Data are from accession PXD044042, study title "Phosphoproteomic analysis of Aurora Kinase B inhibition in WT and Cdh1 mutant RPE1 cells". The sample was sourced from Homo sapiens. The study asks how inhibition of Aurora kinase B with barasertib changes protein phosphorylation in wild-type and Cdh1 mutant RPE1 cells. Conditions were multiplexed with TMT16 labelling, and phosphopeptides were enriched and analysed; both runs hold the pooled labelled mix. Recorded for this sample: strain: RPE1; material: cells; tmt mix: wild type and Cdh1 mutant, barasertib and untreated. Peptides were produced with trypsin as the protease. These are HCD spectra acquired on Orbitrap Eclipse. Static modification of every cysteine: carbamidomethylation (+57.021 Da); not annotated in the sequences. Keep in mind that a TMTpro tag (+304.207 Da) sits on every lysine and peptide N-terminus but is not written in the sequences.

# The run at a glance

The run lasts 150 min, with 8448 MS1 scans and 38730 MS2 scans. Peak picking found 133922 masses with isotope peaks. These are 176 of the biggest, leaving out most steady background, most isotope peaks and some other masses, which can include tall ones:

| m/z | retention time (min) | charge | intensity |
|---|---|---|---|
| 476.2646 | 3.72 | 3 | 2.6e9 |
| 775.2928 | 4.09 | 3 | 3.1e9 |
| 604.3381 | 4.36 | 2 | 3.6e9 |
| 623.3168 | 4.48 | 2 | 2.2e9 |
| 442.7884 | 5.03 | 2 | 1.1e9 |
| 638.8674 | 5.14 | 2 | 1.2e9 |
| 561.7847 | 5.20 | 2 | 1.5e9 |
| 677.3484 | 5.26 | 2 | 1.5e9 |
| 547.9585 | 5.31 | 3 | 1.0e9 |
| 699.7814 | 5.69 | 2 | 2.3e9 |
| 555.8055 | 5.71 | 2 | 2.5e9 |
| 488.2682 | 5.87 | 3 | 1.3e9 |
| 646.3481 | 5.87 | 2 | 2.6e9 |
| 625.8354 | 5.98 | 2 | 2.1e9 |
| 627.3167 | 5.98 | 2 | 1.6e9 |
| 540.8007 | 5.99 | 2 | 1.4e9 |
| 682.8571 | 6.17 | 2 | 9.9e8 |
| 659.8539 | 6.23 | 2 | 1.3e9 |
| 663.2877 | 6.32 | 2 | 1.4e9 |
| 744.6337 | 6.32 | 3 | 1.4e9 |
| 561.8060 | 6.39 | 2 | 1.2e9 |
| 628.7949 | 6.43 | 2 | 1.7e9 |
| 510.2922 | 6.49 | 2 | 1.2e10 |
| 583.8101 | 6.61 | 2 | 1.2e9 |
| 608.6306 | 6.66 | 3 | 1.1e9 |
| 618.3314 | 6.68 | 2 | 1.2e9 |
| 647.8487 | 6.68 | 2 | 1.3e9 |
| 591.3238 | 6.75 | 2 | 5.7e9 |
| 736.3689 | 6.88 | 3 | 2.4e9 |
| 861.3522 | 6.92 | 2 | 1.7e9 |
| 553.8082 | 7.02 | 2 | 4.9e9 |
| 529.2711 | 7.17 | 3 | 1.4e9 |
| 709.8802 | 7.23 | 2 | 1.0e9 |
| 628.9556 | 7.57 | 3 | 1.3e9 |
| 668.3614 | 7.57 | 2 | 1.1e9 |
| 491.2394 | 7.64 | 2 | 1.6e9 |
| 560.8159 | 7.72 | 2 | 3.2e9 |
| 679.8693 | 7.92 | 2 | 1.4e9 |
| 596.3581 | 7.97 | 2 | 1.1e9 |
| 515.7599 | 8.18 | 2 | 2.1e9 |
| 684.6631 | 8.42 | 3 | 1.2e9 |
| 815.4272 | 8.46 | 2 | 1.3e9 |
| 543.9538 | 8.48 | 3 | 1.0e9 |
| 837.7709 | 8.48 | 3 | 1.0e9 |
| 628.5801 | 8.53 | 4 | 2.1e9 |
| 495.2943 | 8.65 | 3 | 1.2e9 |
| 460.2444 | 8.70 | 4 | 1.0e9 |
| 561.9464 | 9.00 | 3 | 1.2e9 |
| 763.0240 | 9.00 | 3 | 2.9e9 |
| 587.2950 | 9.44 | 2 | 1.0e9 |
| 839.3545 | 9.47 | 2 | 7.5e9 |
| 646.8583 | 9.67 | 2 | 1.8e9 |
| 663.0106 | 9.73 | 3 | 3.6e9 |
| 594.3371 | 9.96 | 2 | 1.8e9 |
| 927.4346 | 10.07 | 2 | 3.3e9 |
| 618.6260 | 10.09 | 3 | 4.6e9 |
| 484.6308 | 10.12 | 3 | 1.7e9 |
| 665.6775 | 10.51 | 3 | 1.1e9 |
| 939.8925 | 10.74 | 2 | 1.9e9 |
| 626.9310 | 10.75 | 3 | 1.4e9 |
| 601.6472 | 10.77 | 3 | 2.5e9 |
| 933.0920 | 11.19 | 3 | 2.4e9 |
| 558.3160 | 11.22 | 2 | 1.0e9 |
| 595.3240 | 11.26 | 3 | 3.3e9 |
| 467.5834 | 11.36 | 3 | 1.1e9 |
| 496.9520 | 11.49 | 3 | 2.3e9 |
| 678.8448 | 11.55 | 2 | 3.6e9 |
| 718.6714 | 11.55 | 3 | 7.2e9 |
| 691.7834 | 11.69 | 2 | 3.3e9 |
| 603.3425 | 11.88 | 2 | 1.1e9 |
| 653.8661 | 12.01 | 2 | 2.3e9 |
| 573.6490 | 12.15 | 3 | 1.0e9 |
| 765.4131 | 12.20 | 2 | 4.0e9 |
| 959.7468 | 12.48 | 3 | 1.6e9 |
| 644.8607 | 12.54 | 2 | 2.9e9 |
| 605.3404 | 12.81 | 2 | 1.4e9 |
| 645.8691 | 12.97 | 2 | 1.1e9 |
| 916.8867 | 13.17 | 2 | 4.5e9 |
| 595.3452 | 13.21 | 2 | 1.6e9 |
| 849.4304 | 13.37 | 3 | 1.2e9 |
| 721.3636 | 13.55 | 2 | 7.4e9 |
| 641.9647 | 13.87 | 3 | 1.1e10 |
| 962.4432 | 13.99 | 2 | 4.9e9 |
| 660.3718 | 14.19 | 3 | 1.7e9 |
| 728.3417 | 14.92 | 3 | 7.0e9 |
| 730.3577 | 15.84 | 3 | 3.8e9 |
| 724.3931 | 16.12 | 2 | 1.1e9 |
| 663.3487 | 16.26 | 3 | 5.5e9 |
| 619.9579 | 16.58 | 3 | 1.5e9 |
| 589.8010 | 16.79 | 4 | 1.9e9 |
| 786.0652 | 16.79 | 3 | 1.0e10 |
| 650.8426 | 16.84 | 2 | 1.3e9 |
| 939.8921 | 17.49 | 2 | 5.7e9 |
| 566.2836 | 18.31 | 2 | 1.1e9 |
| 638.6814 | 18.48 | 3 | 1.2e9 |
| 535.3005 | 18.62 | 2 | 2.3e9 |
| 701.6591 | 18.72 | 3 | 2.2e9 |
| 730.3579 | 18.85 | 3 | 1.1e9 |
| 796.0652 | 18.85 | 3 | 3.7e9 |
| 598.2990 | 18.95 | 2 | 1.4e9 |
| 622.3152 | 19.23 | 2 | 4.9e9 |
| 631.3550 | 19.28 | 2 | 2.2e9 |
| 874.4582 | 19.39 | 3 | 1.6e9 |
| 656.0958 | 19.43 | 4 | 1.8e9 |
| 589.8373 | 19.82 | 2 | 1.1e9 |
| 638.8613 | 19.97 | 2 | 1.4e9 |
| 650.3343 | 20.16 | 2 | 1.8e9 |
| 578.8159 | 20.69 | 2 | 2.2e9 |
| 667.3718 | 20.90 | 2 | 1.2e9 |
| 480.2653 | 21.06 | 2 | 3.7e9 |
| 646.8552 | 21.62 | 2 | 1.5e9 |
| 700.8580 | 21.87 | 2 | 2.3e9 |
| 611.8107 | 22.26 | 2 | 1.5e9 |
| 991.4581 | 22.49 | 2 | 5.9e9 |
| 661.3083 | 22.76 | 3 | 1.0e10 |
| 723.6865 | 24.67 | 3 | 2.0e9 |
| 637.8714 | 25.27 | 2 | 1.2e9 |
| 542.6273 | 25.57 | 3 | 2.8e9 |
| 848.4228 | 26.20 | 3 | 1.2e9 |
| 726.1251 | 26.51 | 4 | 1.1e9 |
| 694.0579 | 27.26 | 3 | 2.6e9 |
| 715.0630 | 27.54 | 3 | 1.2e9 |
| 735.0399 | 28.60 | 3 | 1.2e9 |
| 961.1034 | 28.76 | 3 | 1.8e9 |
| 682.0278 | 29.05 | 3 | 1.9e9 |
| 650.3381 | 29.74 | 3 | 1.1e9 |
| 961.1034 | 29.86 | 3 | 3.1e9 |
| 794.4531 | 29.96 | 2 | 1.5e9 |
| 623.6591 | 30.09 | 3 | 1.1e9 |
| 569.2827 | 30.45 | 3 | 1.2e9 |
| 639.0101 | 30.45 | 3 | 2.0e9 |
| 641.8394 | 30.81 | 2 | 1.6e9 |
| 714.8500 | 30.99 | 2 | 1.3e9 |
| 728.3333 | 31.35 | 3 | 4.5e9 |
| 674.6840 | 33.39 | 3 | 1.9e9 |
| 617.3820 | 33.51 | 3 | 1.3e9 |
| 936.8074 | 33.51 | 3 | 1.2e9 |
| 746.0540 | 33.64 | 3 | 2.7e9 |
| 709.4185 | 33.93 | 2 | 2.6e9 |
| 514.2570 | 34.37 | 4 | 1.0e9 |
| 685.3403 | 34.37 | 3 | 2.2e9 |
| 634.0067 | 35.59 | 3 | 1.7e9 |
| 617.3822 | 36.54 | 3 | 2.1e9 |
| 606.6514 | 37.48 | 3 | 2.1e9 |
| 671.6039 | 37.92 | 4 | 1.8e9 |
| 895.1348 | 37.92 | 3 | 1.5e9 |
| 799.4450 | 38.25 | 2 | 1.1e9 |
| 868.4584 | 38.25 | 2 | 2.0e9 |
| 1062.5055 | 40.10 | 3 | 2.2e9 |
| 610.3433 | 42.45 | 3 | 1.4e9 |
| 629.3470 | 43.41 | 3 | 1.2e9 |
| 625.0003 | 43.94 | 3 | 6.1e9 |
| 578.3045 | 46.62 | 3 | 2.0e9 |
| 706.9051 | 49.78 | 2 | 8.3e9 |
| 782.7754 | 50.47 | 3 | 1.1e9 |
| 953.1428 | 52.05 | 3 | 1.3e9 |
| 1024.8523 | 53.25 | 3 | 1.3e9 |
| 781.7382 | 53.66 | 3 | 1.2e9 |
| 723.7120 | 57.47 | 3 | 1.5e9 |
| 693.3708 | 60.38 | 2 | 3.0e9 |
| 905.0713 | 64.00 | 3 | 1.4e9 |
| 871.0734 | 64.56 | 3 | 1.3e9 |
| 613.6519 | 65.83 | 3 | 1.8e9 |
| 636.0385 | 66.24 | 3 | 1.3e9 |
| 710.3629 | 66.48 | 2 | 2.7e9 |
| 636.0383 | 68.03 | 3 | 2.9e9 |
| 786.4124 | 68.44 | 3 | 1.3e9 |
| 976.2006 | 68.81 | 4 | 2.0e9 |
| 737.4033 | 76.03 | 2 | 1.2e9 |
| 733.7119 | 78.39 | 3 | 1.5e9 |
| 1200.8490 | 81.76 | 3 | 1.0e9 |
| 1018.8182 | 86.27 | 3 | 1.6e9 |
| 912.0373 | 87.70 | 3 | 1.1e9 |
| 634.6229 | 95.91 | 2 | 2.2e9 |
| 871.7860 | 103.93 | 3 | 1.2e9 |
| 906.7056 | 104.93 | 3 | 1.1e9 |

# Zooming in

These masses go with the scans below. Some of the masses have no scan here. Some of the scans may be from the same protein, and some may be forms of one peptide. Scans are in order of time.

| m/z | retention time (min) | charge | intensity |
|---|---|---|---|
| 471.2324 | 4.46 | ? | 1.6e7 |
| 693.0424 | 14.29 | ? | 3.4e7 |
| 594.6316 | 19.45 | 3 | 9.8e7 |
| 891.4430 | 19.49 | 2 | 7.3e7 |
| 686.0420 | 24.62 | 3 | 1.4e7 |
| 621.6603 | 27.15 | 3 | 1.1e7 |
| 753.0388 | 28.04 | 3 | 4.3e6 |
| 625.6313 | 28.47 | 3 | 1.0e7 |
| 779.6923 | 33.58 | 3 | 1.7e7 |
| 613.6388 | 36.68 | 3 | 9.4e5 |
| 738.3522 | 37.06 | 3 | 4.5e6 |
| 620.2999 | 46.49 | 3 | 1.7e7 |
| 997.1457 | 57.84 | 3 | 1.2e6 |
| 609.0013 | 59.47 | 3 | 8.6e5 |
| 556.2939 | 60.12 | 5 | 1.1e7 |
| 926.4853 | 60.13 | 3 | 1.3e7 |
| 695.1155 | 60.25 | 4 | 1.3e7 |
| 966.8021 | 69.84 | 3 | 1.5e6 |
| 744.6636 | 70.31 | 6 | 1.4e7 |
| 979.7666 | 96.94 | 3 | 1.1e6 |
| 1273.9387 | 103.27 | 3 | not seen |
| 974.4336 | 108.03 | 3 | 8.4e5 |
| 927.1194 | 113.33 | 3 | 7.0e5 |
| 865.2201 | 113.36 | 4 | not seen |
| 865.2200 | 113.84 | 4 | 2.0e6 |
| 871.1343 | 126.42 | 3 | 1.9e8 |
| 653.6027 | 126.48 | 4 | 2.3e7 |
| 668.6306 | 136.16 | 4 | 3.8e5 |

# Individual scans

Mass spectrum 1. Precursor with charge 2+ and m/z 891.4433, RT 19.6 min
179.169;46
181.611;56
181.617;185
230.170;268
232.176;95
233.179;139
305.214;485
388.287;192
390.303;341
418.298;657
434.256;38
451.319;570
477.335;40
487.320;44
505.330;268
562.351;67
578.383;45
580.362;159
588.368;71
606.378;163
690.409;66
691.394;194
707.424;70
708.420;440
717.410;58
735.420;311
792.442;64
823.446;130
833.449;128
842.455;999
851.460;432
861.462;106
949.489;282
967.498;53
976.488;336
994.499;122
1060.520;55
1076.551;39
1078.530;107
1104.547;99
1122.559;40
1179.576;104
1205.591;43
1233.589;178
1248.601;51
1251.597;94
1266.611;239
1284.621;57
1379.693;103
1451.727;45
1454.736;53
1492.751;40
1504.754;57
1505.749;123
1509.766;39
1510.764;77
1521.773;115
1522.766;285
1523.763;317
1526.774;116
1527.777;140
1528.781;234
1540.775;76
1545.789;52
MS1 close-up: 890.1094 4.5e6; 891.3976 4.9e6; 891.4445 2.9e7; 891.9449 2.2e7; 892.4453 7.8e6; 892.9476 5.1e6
Candidate: LSTEGS(ph)DQEK 99%
Assignments: 305.21 intact tag, 390.30 a1, 418.30 b1, 451.32 y1, 477.34 a2, 487.32 b2-H2O, 505.33 b2, 562.35 y2-H2O, 578.38 a3, 580.36 y2, 588.37 b3-H2O, 606.38 b3, 690.41 y3-H2O, 691.39 y3-NH3, 707.42 a4, 708.42 y3, 717.41 b4-H2O, 735.42 b4, 792.44 b5, 823.45 y4, 842.46 precursor-H3PO4^2, 861.46 b6-H3PO4, 949.49 y6-H3PO4, 976.49 b7-H3PO4, 1078.53 y7-H3PO4, 1104.55 b8-H3PO4, 1179.58 y8-H3PO4, 1233.59 b9-H3PO4, 1266.61 y9-H3PO4

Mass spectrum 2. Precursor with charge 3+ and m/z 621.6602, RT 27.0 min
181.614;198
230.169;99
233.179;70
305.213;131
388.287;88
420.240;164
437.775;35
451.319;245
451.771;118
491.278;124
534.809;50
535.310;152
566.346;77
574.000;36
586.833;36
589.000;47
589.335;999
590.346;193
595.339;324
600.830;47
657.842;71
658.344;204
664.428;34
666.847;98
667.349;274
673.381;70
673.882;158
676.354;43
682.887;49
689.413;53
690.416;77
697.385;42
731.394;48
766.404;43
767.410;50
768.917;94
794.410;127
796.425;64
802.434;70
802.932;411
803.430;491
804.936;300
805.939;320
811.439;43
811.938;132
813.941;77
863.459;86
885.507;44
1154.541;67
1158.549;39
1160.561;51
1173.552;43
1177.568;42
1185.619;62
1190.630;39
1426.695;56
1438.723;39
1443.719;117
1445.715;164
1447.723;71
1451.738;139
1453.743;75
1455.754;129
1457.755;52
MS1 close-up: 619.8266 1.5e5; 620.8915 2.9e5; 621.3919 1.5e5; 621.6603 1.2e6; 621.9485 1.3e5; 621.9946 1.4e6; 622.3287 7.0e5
Candidate: DAVVGRPS(ph)MDK 99%
Assignments: 305.21 intact tag, 420.24 b1, 451.32 y1, 451.77 b6^2, 491.28 b2, 534.81 b8-H3PO4^2, 566.35 y2, 589.00 precursor-H3PO4^3, 590.35 b3, 657.84 b10-H3PO4^2, 673.38 y10-H3PO4^2, 689.41 b4, 697.39 y3, 766.40 y4-H3PO4, 863.46 y5-H3PO4, 885.51 b6-NH3, 1426.70 y10-NH3, 1443.72 y10

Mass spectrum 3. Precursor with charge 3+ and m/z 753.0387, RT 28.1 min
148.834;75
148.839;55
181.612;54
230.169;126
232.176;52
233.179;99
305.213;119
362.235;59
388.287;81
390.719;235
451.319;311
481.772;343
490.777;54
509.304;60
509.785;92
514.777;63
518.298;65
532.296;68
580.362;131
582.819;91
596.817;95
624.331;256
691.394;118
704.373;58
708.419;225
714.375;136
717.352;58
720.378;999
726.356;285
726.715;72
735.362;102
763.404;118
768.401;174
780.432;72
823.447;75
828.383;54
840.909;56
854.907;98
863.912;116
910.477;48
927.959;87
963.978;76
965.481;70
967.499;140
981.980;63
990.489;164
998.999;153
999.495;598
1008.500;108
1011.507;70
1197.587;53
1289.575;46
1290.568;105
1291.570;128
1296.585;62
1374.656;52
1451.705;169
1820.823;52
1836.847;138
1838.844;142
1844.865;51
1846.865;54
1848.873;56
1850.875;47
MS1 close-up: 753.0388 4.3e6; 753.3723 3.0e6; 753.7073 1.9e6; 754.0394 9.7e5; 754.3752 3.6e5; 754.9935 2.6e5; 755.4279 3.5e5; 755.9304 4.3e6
Relative to scan 1, this peptide measures about 475.22 Da heavier. Recurring here: that scan's y1, y2, y3 and y4.
Candidate: GFDRLS(ph)TEGSDQEK 95%
Assignments: 305.21 intact tag, 362.24 b1, 390.72 b4^2, 451.32 y1, 481.77 b6-H3PO4^2, 509.30 b2, 532.30 b7-H3PO4^2, 580.36 y2, 596.82 b8-H3PO4^2, 624.33 b3, 691.39 y3-NH3, 708.42 y3, 720.38 precursor-H3PO4^3, 726.36 b11-H3PO4^2, 763.40 b4-NH3, 768.40 y11-H3PO4^2, 780.43 b4, 823.45 y4, 854.91 b13-H3PO4^2, 910.48 y5, 967.50 y6, 1197.59 y8, 1451.71 b11-H3PO4

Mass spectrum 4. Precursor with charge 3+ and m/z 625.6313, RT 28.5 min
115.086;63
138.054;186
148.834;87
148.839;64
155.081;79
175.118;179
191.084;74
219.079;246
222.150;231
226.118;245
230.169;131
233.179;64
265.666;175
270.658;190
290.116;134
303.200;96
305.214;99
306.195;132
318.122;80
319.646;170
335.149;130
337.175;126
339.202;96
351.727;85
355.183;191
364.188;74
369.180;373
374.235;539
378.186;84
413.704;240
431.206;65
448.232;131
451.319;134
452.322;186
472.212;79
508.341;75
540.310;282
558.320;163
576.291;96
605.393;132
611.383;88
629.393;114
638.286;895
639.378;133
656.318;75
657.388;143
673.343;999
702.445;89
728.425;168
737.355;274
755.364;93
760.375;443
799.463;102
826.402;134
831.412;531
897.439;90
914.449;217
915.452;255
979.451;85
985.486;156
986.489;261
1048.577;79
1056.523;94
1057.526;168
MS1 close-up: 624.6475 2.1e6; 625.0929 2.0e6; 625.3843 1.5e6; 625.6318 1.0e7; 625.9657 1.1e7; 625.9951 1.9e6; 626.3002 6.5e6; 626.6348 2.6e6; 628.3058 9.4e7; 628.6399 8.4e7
Candidate: S(ph)PSVAAM(ox)ASPQLCR 99%
Assignments: 175.12 y1, 191.08 internal-AM(ox)-CO, 219.08 internal-AM(ox), 226.12 internal-PQ, 290.12 internal-AAM(ox), 305.21 intact tag, 318.12 y2-NH3, 335.15 y2, 337.18 y5^2, 339.20 internal-PQL, 431.21 y3-NH3, 448.23 y3, 472.21 b1, 558.32 b3-H3PO4, 576.29 y4, 638.29 b3-H2O, 656.32 y5-NH3, 657.39 b4-H3PO4, 673.34 y5, 728.43 b5-H3PO4, 737.36 b4-H2O, 755.36 b4, 760.38 y6, 799.46 b6-H3PO4, 826.40 b5, 831.41 y7, 897.44 b6, 914.45 y8-CH4SO, 985.49 y9-CH4SO, 1056.52 y10-CH4SO

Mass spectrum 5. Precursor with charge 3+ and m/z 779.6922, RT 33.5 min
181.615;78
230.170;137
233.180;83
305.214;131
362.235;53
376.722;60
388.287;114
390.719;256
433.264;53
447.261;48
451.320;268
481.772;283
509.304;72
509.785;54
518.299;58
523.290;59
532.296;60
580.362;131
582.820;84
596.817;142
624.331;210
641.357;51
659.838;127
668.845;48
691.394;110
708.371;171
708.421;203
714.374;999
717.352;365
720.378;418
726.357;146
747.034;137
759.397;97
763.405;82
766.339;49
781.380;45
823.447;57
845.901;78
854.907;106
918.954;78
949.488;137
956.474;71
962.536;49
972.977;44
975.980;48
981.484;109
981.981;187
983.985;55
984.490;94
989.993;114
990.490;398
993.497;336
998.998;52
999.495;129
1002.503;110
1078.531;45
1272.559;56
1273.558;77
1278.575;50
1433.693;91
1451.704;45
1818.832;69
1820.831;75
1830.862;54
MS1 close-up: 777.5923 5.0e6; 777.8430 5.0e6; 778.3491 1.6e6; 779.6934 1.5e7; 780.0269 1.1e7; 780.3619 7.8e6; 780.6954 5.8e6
Compared with scan 3, the neutral mass is about 79.96 Da heavier. Shared peaks include that scan's b1, b2, b3, b4^2, y1, y2, y3 and y4.
Candidate: GFDRLS(ph)TEGS(ph)DQEK 95%
Assignments: 305.21 intact tag, 362.24 b1, 390.72 b4^2, 447.26 b5^2, 451.32 y1, 481.77 b6-H3PO4^2, 509.30 b2, 532.30 b7-H3PO4^2, 580.36 y2, 596.82 b8-H3PO4^2, 624.33 b3, 691.39 y3-NH3, 708.42 y3, 747.03 precursor-H3PO4^3, 763.41 b4-NH3, 766.34 b11-H3PO4^2, 823.45 y4, 949.49 y6-H3PO4, 962.54 b6-H3PO4, 1078.53 y7-H3PO4

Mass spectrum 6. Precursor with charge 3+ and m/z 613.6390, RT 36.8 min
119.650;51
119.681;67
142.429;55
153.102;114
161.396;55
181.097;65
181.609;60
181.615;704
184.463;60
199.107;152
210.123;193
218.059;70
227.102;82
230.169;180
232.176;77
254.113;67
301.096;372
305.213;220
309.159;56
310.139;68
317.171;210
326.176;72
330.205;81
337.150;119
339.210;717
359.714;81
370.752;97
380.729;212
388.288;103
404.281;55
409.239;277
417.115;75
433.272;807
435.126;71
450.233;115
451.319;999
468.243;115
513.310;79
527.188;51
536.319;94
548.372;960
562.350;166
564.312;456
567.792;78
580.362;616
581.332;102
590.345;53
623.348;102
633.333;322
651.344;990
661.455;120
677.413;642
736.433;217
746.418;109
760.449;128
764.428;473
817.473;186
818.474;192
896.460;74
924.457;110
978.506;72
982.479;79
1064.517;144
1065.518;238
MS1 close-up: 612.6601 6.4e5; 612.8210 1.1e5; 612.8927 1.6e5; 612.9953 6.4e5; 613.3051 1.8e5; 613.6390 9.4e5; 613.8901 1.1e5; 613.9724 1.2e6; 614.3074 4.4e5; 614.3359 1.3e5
Candidate: QMSLCGT(ph)PEK 99%
Assignments: 199.11 internal-PE-CO, 218.06 internal-CG, 227.10 internal-PE, 305.21 intact tag, 330.21 y3-H2O^2, 339.21 y3^2, 380.73 y4-H3PO4^2, 409.24 y5-H3PO4^2, 433.27 b1, 451.32 y1, 536.32 a2, 562.35 y2-H2O, 564.31 b2, 580.36 y2, 623.35 a3, 633.33 b3-H2O, 651.34 b3, 677.41 y3, 736.43 a4, 746.42 b4-H2O, 760.45 y4-H3PO4, 764.43 b4, 817.47 y5-H3PO4, 818.47 y5-H3PO4+i, 896.46 a5, 924.46 b5, 1064.52 b7-H3PO4

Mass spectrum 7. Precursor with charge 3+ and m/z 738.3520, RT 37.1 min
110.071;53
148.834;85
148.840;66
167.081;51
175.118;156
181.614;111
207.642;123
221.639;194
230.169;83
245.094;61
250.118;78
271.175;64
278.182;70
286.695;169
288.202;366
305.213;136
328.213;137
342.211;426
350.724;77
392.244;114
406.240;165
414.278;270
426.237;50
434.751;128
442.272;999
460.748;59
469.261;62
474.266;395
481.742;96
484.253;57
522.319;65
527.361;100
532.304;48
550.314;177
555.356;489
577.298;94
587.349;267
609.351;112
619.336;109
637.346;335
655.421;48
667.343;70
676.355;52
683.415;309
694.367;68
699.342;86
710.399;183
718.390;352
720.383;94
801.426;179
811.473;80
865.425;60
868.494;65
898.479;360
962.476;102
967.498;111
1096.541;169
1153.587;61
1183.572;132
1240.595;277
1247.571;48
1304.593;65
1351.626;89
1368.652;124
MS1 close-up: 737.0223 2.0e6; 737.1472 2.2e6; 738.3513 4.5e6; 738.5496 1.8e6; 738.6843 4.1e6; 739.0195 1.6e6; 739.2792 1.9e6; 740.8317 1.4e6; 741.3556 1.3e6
Candidate: HLQQGSES(ph)PM(ox)MIGELR 98%
Assignments: 110.07 Imm-H, 175.12 y1, 221.64 b1^2, 245.09 internal-PM(ox), 271.18 y2-NH3, 278.18 b2^2, 288.20 y2, 305.21 intact tag, 342.21 b3^2, 406.24 b4^2, 414.28 a1, 426.24 b5-NH3^2, 434.75 b5^2, 442.27 b1, 469.26 b6-H2O^2, 474.27 y4, 481.74 y8^2, 527.36 a2, 555.36 b2, 577.30 b8-H3PO4^2, 587.35 y5, 655.42 a3, 683.42 b3, 699.34 b10-H3PO4^2, 718.39 y6, 801.43 y7-CH4SO, 811.47 b4, 865.43 y7, 868.49 b5, 898.48 y8-CH4SO, 962.48 y8, 1153.59 b8-H3PO4, 1247.57 y11-H3PO4, 1304.59 y12-H3PO4

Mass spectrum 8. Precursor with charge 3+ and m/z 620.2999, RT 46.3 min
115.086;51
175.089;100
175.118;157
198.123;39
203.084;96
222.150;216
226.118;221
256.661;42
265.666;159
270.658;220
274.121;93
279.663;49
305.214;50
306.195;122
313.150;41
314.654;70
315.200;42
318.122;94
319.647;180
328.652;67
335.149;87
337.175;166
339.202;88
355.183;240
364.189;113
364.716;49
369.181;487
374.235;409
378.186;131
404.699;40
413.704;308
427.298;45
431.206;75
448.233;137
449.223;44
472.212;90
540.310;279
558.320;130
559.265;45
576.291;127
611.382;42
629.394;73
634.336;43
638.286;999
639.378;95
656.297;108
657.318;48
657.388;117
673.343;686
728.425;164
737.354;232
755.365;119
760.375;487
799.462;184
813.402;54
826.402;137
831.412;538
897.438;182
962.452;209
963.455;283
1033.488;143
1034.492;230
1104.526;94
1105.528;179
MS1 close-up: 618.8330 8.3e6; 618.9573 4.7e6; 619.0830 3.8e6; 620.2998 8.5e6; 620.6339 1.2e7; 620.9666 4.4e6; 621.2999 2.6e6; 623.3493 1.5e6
Relative to scan 4, the neutral mass is about 15.99 Da lighter. Recurring here: that scan's y1, y2, y3, y4, y5, y5^2, y6 and y7.
Candidate: S(ph)PSVAAMASPQLCR 99%
Assignments: 175.09 internal-AM-CO, 175.12 y1, 198.12 internal-PQ-CO, 203.08 internal-AM, 226.12 internal-PQ, 274.12 internal-LC, 305.21 intact tag, 313.15 internal-SPQ, 318.12 y2-NH3, 335.15 y2, 337.18 y5^2, 339.20 internal-PQL, 431.21 y3-NH3, 448.23 y3, 472.21 b1, 558.32 b3-H3PO4, 559.27 y4-NH3, 576.29 y4, 638.29 b3-H2O, 656.30 b3, 657.39 b4-H3PO4, 673.34 y5, 728.43 b5-H3PO4, 737.35 b4-H2O, 755.37 b4, 760.38 y6, 799.46 b6-H3PO4, 813.40 y7-H2O, 826.40 b5, 831.41 y7, 897.44 b6, 962.45 y8, 1033.49 y9, 1104.53 y10

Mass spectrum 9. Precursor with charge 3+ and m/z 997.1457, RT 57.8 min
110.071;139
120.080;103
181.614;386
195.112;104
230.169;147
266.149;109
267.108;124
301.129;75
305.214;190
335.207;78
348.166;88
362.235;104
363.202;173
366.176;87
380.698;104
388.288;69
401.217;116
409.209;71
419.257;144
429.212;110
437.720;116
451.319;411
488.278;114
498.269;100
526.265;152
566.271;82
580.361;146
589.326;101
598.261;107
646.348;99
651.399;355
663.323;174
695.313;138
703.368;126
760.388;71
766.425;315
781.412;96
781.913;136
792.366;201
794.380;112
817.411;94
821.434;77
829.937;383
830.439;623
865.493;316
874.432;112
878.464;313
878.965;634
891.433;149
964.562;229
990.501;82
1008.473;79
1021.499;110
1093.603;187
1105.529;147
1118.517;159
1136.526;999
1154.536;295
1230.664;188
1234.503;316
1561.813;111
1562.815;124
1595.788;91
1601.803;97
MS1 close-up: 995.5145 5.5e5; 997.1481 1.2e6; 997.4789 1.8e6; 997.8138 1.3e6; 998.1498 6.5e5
Candidate: GGS(ph)TGGGGGFDPPPAYHEVVDAEK 85%; GGST(ph)GGGGGFDPPPAYHEVVDAEK 15%
Positional isomers that this scan does not fully resolve.
Assignments (first sequence): 110.07 Imm-H, 120.08 Imm-F, 195.11 internal-PP, 266.15 internal-PPA, 267.11 internal-HE, 301.13 internal-YH, 305.21 intact tag, 348.17 internal-HEV-H2O, 362.24 b1, 363.20 internal-PPPA, 366.18 internal-HEV, 419.26 b2, 429.21 internal-PPAY, 451.32 y1, 488.28 b3-H3PO4, 526.27 internal-PPPAY, 566.27 internal-PPAYH, 580.36 y2, 589.33 b4-H3PO4, 598.26 internal-PAYHE, 646.35 b5-H3PO4, 651.40 y3, 663.32 internal-PPPAYH, 695.31 internal-PPAYHE, 703.37 b6-H3PO4, 760.39 b7-H3PO4, 766.43 y4, 781.41 y11^2, 781.91 y11^2+i, 817.41 b8-H3PO4, 829.94 y12^2, 830.44 y12^2+i, 865.49 y5, 874.43 b9-H3PO4, 878.46 y13^2, 878.97 y13^2+i, 964.56 y6, 1021.50 b10-H3PO4, 1093.60 y7, 1136.53 b11-H3PO4, 1230.66 y8, 1234.50 b11, 1561.81 y11, 1562.82 y11+i

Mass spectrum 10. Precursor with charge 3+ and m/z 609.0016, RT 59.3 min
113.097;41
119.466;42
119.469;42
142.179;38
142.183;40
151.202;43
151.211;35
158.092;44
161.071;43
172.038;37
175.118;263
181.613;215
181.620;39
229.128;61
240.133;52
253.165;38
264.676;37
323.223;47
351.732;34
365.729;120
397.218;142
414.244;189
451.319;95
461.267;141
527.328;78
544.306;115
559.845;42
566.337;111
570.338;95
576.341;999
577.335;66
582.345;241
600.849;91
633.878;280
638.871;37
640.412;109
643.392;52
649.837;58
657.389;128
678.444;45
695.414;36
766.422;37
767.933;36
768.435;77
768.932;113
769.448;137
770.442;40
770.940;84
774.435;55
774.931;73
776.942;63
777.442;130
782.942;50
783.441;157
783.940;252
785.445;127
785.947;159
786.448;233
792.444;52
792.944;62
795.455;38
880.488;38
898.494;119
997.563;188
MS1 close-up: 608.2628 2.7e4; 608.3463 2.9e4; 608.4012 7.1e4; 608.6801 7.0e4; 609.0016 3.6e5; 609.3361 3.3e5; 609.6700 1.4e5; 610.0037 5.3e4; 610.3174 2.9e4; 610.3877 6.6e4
Candidate: SS(ph)IRVEEIIPAAR 55%; S(ph)SIRVEEIIPAAR 45%
Positional isomers that this scan does not fully resolve.
Assignments (first sequence): 158.09 y1-NH3, 175.12 y1, 229.13 y2-NH3, 240.13 internal-PAA, 365.73 b4-H3PO4^2, 397.22 y4-NH3, 414.24 y4, 461.27 b2-H3PO4, 527.33 y5, 544.31 b7-H3PO4^2, 576.34 precursor-H3PO4^3, 577.34 y10^2, 600.85 b8-H3PO4^2, 633.88 y11^2, 640.41 y6, 649.84 b8^2, 657.39 b9-H3PO4^2, 769.45 y7, 880.49 y8-H2O, 898.49 y8, 997.56 y9

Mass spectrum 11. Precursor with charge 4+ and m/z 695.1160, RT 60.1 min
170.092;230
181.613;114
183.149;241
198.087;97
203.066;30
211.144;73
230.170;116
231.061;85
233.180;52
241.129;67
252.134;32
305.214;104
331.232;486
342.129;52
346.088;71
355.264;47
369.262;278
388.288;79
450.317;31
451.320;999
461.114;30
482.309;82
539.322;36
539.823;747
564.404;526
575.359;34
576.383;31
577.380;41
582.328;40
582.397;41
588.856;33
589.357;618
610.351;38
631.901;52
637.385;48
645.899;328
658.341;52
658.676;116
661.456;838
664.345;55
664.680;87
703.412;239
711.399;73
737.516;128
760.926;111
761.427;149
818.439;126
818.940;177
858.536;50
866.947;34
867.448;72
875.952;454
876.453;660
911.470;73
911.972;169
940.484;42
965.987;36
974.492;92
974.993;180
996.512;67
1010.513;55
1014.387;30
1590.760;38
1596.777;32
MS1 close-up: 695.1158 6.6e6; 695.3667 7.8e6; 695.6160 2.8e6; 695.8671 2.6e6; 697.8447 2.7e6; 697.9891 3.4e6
Candidate: KPEDVLDDDDAGS(ph)APLK 99%
Assignments: 183.15 internal-PL-CO, 203.07 internal-DD-CO, 211.14 internal-PL, 231.06 internal-DD, 305.21 intact tag, 331.23 y3^2, 342.13 internal-PED, 346.09 internal-DDD, 369.26 b1^2, 451.32 y1, 461.11 internal-DDDD, 482.31 b3^2, 539.82 b4^2, 564.40 y2, 589.36 b5^2, 637.39 b6-NH3^2, 645.90 b6^2, 661.46 y3, 703.41 b7^2, 737.52 b1, 760.93 b8^2, 761.43 b8^2+i, 818.44 b9^2, 818.94 b9^2+i, 858.54 y6-H3PO4, 866.95 b10-H2O^2, 875.95 b10^2, 876.45 b10^2+i, 911.47 b11^2, 974.49 b13-H3PO4^2, 974.99 b13-H3PO4^2+i

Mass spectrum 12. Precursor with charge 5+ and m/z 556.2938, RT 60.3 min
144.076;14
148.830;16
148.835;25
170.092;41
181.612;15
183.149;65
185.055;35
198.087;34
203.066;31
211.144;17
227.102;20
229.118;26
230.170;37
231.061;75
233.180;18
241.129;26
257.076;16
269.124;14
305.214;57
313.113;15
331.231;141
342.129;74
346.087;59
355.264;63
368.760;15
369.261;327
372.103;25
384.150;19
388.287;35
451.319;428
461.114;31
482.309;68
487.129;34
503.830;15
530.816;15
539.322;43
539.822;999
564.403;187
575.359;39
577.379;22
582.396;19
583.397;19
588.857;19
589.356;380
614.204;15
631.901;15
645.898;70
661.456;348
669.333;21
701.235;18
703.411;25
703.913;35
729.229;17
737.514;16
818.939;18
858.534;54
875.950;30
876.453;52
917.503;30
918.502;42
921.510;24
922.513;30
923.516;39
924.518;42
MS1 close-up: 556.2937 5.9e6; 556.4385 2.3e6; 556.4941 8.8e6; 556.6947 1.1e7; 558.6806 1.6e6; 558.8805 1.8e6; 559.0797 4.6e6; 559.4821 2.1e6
The same neutral mass as scan 11, in a different charge state and at about the same time. Recurring here: that scan's b5^2, b6^2, b7^2, b10^2, y1, y2, y3 and y3^2.
Candidate: KPEDVLDDDDAGS(ph)APLK 99%
Assignments: 183.15 internal-PL-CO, 203.07 internal-DD-CO, 211.14 internal-PL, 227.10 internal-PE, 229.12 internal-LD, 231.06 internal-DD, 305.21 intact tag, 331.23 y3^2, 342.13 internal-PED, 346.09 internal-DDD, 369.26 b1^2, 451.32 y1, 461.11 internal-DDDD, 482.31 b3^2, 530.82 b4-H2O^2, 539.82 b4^2, 564.40 y2, 589.36 b5^2, 645.90 b6^2, 661.46 y3, 703.41 b7^2, 703.91 b7^2+i, 737.51 b1, 858.53 y6-H3PO4, 875.95 b10^2, 876.45 b10^2+i

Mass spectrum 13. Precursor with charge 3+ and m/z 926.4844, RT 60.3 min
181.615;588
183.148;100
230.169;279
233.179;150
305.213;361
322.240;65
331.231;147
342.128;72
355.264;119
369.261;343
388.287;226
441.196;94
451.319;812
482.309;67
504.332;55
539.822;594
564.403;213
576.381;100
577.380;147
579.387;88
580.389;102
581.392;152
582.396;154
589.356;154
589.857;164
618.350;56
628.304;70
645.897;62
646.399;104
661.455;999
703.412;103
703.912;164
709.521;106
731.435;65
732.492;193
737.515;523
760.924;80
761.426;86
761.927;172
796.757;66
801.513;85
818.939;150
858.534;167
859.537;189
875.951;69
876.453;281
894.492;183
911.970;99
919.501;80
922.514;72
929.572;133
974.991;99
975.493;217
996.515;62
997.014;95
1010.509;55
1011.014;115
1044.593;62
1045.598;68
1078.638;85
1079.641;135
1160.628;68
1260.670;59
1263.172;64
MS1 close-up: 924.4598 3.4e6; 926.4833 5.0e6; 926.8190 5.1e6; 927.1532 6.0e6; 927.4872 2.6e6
Same neutral mass as scan 12, in a different charge state and at about the same time. The peaks in common include scan 12's b5^2, b6^2, b7^2, b10^2, y1, y2, y3 and y3^2.
Candidate: KPEDVLDDDDAGS(ph)APLK 99%
Assignments: 305.21 intact tag, 331.23 y3^2, 342.13 internal-PED, 369.26 b1^2, 441.20 internal-PEDV, 451.32 y1, 482.31 b3^2, 539.82 b4^2, 564.40 y2, 589.36 b5^2, 589.86 b5^2+i, 645.90 b6^2, 661.46 y3, 703.41 b7^2, 703.91 b7^2+i, 709.52 a1, 732.49 y4, 737.52 b1, 760.92 b8^2, 761.43 b8^2+i, 801.51 y5-H3PO4, 858.53 y6-H3PO4, 875.95 b10^2, 929.57 y7-H3PO4, 1044.59 y8-H3PO4, 1045.60 y8-H3PO4+i, 1078.64 b4

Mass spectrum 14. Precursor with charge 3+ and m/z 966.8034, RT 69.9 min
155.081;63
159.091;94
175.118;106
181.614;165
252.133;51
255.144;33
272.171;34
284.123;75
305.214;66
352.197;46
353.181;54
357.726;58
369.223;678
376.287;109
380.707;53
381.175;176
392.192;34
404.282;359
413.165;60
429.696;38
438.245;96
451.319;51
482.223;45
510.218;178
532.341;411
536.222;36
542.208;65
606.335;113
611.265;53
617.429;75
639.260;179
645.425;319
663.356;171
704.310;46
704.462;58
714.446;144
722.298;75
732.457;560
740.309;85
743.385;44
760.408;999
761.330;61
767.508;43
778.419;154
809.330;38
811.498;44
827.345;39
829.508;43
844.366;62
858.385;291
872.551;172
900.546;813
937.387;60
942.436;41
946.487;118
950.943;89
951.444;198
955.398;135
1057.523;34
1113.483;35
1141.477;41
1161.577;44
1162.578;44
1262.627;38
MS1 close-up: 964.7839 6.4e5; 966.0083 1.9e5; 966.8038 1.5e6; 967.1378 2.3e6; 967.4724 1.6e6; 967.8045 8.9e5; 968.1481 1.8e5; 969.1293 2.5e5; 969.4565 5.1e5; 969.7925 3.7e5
Candidate: VQLSPAPPGEEETSQWPGPAS(ph)PPR 99%
Assignments: 155.08 internal-PG, 159.09 Imm-W, 175.12 y1, 252.13 internal-PPG, 255.14 y2-NH3, 272.17 y2, 284.12 internal-PGE, 305.21 intact tag, 352.20 y3-NH3, 353.18 internal-SPAP, 369.22 y3, 376.29 a1, 380.71 y8-H3PO4^2, 381.18 internal-PPGE, 404.28 b1, 413.17 internal-PGEE, 429.70 y8^2, 438.25 y4-H3PO4, 510.22 internal-PPGEE, 532.34 b2, 536.22 y4, 542.21 internal-PGEEE, 606.34 y6-H3PO4, 617.43 a3, 639.26 internal-PPGEEE, 645.43 b3, 663.36 y7-H3PO4, 704.31 y6, 704.46 a4, 714.45 b4-H2O, 732.46 b4, 760.41 y8-H3PO4, 761.33 y7, 811.50 b5-H2O, 829.51 b5, 858.39 y8, 872.55 a6, 900.55 b6, 946.49 y9-H3PO4, 950.94 y18-H3PO4^2, 951.44 y18-H3PO4^2+i, 1161.58 y11-H3PO4, 1162.58 y11-H3PO4+i, 1262.63 y12-H3PO4

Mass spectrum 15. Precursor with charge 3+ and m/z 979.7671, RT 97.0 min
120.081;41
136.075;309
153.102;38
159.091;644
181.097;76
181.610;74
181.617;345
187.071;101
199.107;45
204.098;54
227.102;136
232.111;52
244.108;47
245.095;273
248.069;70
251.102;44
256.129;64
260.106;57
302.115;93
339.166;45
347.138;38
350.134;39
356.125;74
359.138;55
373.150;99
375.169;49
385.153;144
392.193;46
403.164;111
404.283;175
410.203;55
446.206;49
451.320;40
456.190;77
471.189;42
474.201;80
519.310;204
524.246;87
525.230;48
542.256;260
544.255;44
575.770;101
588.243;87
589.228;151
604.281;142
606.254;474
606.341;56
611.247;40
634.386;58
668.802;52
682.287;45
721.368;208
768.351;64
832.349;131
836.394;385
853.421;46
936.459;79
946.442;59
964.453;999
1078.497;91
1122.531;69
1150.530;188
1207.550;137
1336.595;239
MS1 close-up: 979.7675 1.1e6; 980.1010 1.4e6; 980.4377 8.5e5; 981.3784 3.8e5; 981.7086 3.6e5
Candidate: VDSDDQWGEYSCVFLPEPM(ox)GTAN 99%
Assignments: 120.08 Imm-F, 136.08 Imm-Y, 159.09 Imm-W, 187.07 y2-NH3, 199.11 internal-PE-CO, 204.10 y2, 227.10 internal-PE, 232.11 internal-CV-CO, 244.11 internal-WG, 245.10 internal-PM(ox), 248.07 internal-SC, 251.10 internal-YS, 260.11 internal-CV, 302.12 internal-PM(ox)G, 347.14 internal-SCV, 350.13 internal-GEY, 373.15 internal-WGE, 403.16 internal-PM(ox)GT, 404.28 b1, 471.19 internal-PEPM(ox), 474.20 internal-PM(ox)GTA, 519.31 b2, 542.26 y6-CH4SO, 588.24 y6-H2O, 589.23 y6-NH3, 606.25 y6, 606.34 b3, 721.37 b4, 768.35 y8-CH4SO, 832.35 y8, 836.39 b5, 936.46 a6, 946.44 b6-H2O, 964.45 b6, 1122.53 a7, 1150.53 b7, 1207.55 b8, 1336.60 b9

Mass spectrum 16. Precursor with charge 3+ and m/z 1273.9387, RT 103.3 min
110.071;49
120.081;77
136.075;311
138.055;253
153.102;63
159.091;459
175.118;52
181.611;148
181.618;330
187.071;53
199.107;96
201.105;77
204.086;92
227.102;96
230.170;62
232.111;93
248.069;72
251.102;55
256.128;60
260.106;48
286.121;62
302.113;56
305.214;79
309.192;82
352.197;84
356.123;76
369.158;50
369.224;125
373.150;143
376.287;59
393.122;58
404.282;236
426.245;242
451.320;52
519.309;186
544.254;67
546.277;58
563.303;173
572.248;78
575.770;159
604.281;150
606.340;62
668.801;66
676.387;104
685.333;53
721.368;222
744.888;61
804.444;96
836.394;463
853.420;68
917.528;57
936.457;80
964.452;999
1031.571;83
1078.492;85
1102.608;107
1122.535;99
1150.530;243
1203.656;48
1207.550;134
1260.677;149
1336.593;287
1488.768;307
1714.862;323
Relative to scan 15, the neutral mass is about 882.51 Da heavier. The peaks in common include that scan's b2, b3, b4, b5, b6, b7, b8 and b9. Shifted by that mass: that scan's y6 to 1488.77 (y14 here), y8 to 1714.86 (y16 here).
Candidate: VDSDDQWGEYSCVFLPEPMGTANIQLHGPPR 99%
Assignments: 110.07 Imm-H, 120.08 Imm-F, 136.08 Imm-Y, 159.09 Imm-W, 175.12 y1, 187.07 internal-GE, 199.11 internal-PE-CO, 227.10 internal-PE, 232.11 internal-CV-CO, 248.07 internal-SC, 251.10 internal-YS, 260.11 internal-CV, 286.12 internal-PMG, 305.21 intact tag, 352.20 y3-NH3, 369.22 y3, 373.15 internal-WGE, 376.29 a1, 404.28 b1, 426.25 y4, 519.31 b2, 546.28 y5-NH3, 563.30 y5, 572.25 internal-PMGTAN, 606.34 b3, 676.39 y6, 721.37 b4, 744.89 y14^2, 804.44 y7, 836.39 b5, 917.53 y8, 936.46 a6, 964.45 b6, 1031.57 y9, 1102.61 y10, 1122.54 a7, 1150.53 b7, 1203.66 y11, 1207.55 b8, 1260.68 y12, 1336.59 b9, 1488.77 y14, 1714.86 y16

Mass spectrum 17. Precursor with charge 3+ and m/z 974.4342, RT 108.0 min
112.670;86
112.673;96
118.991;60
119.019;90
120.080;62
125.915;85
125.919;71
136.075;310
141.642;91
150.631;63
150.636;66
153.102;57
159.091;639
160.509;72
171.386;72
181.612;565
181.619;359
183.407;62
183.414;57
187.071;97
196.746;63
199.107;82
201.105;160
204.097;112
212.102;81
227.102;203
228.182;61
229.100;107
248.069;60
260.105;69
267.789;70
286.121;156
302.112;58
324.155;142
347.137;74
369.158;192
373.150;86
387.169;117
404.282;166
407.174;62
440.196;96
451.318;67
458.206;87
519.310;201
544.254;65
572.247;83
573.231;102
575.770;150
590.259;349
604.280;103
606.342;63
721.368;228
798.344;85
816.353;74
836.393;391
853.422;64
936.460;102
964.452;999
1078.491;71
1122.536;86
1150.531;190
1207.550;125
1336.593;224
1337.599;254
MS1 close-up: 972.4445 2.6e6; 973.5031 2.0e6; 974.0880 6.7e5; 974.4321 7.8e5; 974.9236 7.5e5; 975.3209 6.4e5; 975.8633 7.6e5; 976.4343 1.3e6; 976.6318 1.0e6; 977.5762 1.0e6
Against scan 15, this peptide measures about 16.00 Da lighter. Recurring here: that scan's b3, b4, b5, b6, b7, b8, b9 and y2. Shifted by that mass: scan 15's y6 to 590.26, y8 to 816.35.
Candidate: VDSDDQWGEYSCVFLPEPMGTAN 99%
Assignments: 120.08 Imm-F, 136.08 Imm-Y, 159.09 Imm-W, 187.07 y2-NH3, 199.11 internal-PE-CO, 201.11 internal-PM-CO, 204.10 y2, 227.10 internal-PE, 229.10 internal-PM, 248.07 internal-SC, 260.11 internal-CV, 286.12 internal-PMG, 324.16 internal-PEP, 347.14 internal-SCV, 373.15 internal-WGE, 387.17 internal-PMGT, 404.28 b1, 407.17 internal-CVF, 458.21 internal-PMGTA, 519.31 b2, 572.25 y6-H2O, 573.23 y6-NH3, 590.26 y6, 606.34 b3, 721.37 b4, 798.34 y8-H2O, 816.35 y8, 836.39 b5, 936.46 a6, 964.45 b6, 1122.54 a7, 1150.53 b7, 1207.55 b8, 1336.59 b9, 1337.60 b9+i

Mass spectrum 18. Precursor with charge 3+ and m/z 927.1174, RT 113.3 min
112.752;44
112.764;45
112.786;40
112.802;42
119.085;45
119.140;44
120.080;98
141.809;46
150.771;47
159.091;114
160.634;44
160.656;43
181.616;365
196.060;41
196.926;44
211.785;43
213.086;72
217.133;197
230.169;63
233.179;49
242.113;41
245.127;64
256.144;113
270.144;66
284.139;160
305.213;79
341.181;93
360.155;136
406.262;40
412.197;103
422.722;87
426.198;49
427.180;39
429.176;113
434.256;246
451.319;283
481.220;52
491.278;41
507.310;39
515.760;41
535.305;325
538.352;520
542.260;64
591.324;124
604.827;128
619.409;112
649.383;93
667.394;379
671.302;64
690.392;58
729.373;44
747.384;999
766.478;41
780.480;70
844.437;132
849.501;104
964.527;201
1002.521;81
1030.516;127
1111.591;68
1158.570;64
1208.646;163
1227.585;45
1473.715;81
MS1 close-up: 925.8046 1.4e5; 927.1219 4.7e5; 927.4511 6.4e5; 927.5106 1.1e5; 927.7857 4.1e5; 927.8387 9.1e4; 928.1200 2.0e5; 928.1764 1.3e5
Candidate: ETPDPWQSLDPFDS(ph)LESK 99%
Assignments: 120.08 Imm-F, 159.09 Imm-W, 213.09 internal-PD, 217.13 internal-PF-CO, 245.13 internal-PF, 256.14 internal-PW-CO, 284.14 internal-PW, 305.21 intact tag, 360.16 internal-DPF, 406.26 a1, 412.20 internal-PWQ, 434.26 b1, 451.32 y1, 507.31 a2, 535.31 b2, 538.35 y2, 604.83 y8-H3PO4^2, 649.38 y3-H2O, 667.39 y3, 729.37 b4-H2O, 747.38 b4, 780.48 y4, 844.44 b5, 849.50 y5-H3PO4, 964.53 y6-H3PO4, 1002.52 a6, 1030.52 b6, 1111.59 y7-H3PO4, 1158.57 b7, 1208.65 y8-H3PO4, 1227.59 b8-H2O, 1473.72 b10

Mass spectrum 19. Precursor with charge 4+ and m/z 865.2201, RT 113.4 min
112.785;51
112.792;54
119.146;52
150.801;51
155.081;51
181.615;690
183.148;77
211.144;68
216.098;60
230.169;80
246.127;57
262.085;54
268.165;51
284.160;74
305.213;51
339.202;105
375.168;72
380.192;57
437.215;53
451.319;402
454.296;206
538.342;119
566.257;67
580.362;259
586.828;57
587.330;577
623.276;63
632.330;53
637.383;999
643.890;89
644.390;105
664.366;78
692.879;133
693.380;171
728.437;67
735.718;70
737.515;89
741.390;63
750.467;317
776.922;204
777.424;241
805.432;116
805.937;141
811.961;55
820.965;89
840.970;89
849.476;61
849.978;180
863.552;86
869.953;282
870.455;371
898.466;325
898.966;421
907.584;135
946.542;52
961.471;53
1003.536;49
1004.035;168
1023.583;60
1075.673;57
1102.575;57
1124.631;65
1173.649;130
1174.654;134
Candidate: KTS(ph)PAPGGPAGEGPLQSLTCLIGEK 90%; KT(ph)SPAPGGPAGEGPLQSLTCLIGEK 10%
Positional isomers that this scan does not fully resolve.
Assignments (first sequence): 155.08 internal-PG, 183.15 internal-PL-CO, 211.14 internal-PL, 216.10 internal-QS, 262.09 internal-TC, 268.17 internal-GPL, 305.21 intact tag, 339.20 internal-PLQ, 375.17 internal-LTC, 380.19 internal-PAPGG, 437.22 internal-PGGPAG, 451.32 y1, 454.30 b3-H3PO4^2, 538.34 b5-H3PO4^2, 580.36 y2, 587.33 b5^2, 637.38 y3, 643.89 b8-H3PO4^2, 644.39 b8-H3PO4^2+i, 664.37 b7^2, 692.88 b8^2, 693.38 b8^2+i, 737.52 b1, 750.47 y4, 776.92 b10^2, 777.42 b10^2+i, 805.43 b11^2, 805.94 b11^2+i, 820.97 b12-H3PO4^2, 849.48 b13-H3PO4^2, 863.55 y5, 869.95 b12^2, 870.46 b12^2+i, 898.47 b13^2, 898.97 b13^2+i, 907.58 b3-H3PO4, 1003.54 b15^2, 1023.58 y6, 1075.67 b5-H3PO4, 1102.58 b17-NH3^2, 1124.63 y7, 1173.65 b5, 1174.65 b5+i

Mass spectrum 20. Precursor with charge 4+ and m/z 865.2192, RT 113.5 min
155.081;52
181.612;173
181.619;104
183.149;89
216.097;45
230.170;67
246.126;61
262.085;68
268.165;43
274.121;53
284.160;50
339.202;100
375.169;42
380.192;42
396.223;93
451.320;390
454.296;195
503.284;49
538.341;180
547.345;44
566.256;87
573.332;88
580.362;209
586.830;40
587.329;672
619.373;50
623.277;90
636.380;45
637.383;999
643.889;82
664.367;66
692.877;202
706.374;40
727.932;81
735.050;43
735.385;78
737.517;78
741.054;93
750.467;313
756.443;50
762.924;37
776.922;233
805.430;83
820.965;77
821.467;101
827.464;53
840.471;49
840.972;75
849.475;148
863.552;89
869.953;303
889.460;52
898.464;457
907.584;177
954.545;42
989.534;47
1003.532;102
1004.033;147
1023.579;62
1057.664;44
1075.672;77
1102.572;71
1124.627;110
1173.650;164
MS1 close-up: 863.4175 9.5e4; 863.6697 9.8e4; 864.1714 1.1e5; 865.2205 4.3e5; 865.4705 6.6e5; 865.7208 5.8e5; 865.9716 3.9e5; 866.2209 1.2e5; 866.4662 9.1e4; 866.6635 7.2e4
Same precursor as scan 19 and at about the same time. Shared peaks include scan 19's b15^2, y1, y2, y3, y4, y5, y6 and y7.
Candidate: KTS(ph)PAPGGPAGEGPLQSLTCLIGEK 90%; KT(ph)SPAPGGPAGEGPLQSLTCLIGEK 10%
Positional isomers that this scan does not fully resolve.
Assignments (first sequence): 155.08 internal-PG, 216.10 internal-QS, 246.13 internal-CL-CO, 262.09 internal-TC, 268.17 internal-GPL, 274.12 internal-CL, 339.20 internal-PLQ, 375.17 internal-LTC, 380.19 internal-PAPGG, 396.22 internal-GPLQ, 451.32 y1, 454.30 b3-H3PO4^2, 503.28 b3^2, 538.34 b5-H3PO4^2, 580.36 y2, 587.33 b5^2, 619.37 y3-H2O, 637.38 y3, 643.89 b8-H3PO4^2, 664.37 b7^2, 692.88 b8^2, 727.93 b10-H3PO4^2, 737.52 b1, 750.47 y4, 756.44 b11-H3PO4^2, 776.92 b10^2, 805.43 b11^2, 820.97 b12-H3PO4^2, 821.47 b12-H3PO4^2+i, 849.48 b13-H3PO4^2, 863.55 y5, 869.95 b12^2, 889.46 b13-H2O^2, 898.46 b13^2, 907.58 b3-H3PO4, 954.55 b15-H3PO4^2, 1003.53 b15^2, 1004.03 b15^2+i, 1023.58 y6, 1075.67 b5-H3PO4, 1102.57 b17-NH3^2, 1124.63 y7, 1173.65 b5

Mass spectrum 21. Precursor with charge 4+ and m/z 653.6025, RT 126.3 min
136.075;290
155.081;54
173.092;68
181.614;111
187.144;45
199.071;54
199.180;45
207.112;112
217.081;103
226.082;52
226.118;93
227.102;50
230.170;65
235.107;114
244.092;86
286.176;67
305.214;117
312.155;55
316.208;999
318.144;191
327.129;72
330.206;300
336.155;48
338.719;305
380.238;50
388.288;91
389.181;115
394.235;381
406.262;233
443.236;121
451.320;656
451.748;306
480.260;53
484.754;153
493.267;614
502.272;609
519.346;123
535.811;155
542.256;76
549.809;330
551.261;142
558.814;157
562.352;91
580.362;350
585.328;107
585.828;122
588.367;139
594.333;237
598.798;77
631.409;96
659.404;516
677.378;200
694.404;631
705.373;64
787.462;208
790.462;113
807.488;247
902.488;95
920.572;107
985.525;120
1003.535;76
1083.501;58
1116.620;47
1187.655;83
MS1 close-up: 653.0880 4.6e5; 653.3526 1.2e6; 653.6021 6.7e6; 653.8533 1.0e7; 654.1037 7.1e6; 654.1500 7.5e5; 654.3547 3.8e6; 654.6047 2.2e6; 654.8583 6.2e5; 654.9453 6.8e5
Candidate: TIS(ph)AQDTLAYATALLNEK 99%
Assignments: 136.08 Imm-Y, 286.18 internal-TLA, 305.21 intact tag, 318.14 internal-YAT-H2O, 336.16 internal-YAT, 406.26 b1, 451.32 y1, 519.35 b2, 562.35 y2-H2O, 580.36 y2, 588.37 b3-H3PO4, 659.40 b4-H3PO4, 677.38 y3-NH3, 694.40 y3, 787.46 b5-H3PO4, 790.46 y4-NH3, 807.49 y4, 902.49 b6-H3PO4, 920.57 y5, 1003.54 b7-H3PO4, 1083.50 b7-H2O, 1116.62 b8-H3PO4, 1187.66 b9-H3PO4

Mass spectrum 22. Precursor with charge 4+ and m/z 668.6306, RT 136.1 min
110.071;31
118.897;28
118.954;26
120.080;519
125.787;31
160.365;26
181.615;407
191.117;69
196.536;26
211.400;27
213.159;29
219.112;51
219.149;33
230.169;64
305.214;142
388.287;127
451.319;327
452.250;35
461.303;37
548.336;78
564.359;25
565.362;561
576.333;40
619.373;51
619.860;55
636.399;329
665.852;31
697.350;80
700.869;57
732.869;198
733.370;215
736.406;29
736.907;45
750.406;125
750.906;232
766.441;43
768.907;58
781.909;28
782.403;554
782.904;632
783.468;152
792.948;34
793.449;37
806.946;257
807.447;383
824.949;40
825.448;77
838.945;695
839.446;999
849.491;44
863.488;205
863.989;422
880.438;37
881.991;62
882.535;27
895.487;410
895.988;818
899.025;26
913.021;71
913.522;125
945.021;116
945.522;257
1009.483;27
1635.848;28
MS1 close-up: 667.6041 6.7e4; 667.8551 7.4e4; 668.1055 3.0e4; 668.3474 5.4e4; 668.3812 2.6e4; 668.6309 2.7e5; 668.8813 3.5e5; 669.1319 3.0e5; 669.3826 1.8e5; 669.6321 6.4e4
Candidate: M(ox)LAEDELRDAVLLVFANK 99%
Assignments: 120.08 Imm-F, 191.12 internal-FA-CO, 213.16 internal-VL, 219.11 internal-FA, 305.21 intact tag, 451.32 y1, 452.25 b1, 548.34 y2-NH3, 565.36 y2, 619.37 y3-NH3, 636.40 y3, 697.35 b9^2, 732.87 b10^2, 733.37 b10^2+i, 766.44 y4-NH3, 782.40 b11^2, 782.90 b11^2+i, 783.47 y4, 838.95 b12^2, 839.45 b12^2+i, 880.44 b5, 882.54 y5, 895.49 b13^2, 895.99 b13^2+i, 945.02 b14^2, 945.52 b14^2+i, 1009.48 b6

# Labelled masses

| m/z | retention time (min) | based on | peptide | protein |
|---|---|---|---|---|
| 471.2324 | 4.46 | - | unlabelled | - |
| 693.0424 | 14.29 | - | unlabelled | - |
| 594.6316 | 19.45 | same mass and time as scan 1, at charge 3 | LSTEGS(ph)DQEK | PAM |
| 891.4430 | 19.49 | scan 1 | LSTEGS(ph)DQEK | PAM |
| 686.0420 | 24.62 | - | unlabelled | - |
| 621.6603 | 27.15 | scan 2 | DAVVGRPS(ph)MDK | ATL3 |
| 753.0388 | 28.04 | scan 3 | GFDRLS(ph)TEGSDQEK | PAM |
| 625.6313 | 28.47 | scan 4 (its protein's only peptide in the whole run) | S(ph)PSVAAM(ox)ASPQLCR | MPST (rests on one peptide) |
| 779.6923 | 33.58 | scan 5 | GFDRLS(ph)TEGS(ph)DQEK | PAM |
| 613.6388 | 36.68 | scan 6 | QMSLCGT(ph)PEK | USP24 |
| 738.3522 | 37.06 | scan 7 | HLQQGSES(ph)PM(ox)MIGELR | USP24 |
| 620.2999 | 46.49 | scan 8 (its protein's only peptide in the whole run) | S(ph)PSVAAMASPQLCR | MPST (rests on one peptide) |
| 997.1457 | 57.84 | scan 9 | GGS(ph)TGGGGGFDPPPAYHEVVDAEK (site uncertain) | USP24 |
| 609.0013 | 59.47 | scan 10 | SS(ph)IRVEEIIPAAR (site uncertain) | USP24 |
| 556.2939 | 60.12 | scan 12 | KPEDVLDDDDAGS(ph)APLK | BSG |
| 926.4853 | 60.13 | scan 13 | KPEDVLDDDDAGS(ph)APLK | BSG |
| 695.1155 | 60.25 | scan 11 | KPEDVLDDDDAGS(ph)APLK | BSG |
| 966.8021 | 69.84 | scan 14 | VQLSPAPPGEEETSQWPGPAS(ph)PPR | TNK2 |
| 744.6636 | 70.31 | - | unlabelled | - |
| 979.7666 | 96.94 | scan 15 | VDSDDQWGEYSCVFLPEPM(ox)GTAN | BSG |
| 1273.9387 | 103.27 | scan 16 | VDSDDQWGEYSCVFLPEPMGTANIQLHGPPR | BSG |
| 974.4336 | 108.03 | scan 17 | VDSDDQWGEYSCVFLPEPMGTAN | BSG |
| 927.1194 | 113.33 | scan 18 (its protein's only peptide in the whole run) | ETPDPWQSLDPFDS(ph)LESK | NCAPH2 (rests on one peptide) |
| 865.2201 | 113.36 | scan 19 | KTS(ph)PAPGGPAGEGPLQSLTCLIGEK (site uncertain) | TNK2 |
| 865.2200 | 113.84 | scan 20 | KTS(ph)PAPGGPAGEGPLQSLTCLIGEK (site uncertain) | TNK2 |
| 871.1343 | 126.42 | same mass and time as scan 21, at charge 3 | TIS(ph)AQDTLAYATALLNEK | USP24 |
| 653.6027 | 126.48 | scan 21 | TIS(ph)AQDTLAYATALLNEK | USP24 |
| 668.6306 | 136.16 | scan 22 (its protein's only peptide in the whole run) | M(ox)LAEDELRDAVLLVFANK | ARF1 (or a close relative) (rests on one peptide) |

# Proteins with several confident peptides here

- Scans 1, 3 and 5: 2 peptides of Peptidyl-glycine alpha-amidating monooxygenase (PAM, P19021). These scans cover residues 937-950 of its 973 residues.
- Scans 6, 7, 9, 10 and 21: 5 peptides of Ubiquitin carboxyl-terminal hydrolase 24 (USP24, Q9UPU5). These scans cover residues 86-109, 1283-1292, 1304-1316, 2559-2576 and 2597-2612 of its 2620 residues.
- Scans 11, 12, 13, 15, 16 and 17: 3 peptides of Basigin (BSG, P35613). These scans cover residues 192-222 and 350-366 of its 385 residues.
- Scans 14, 19 and 20: 2 peptides of Activated CDC42 kinase 1 (TNK2, Q07912). These scans cover residues 100-124 and 754-777 of its 1038 residues.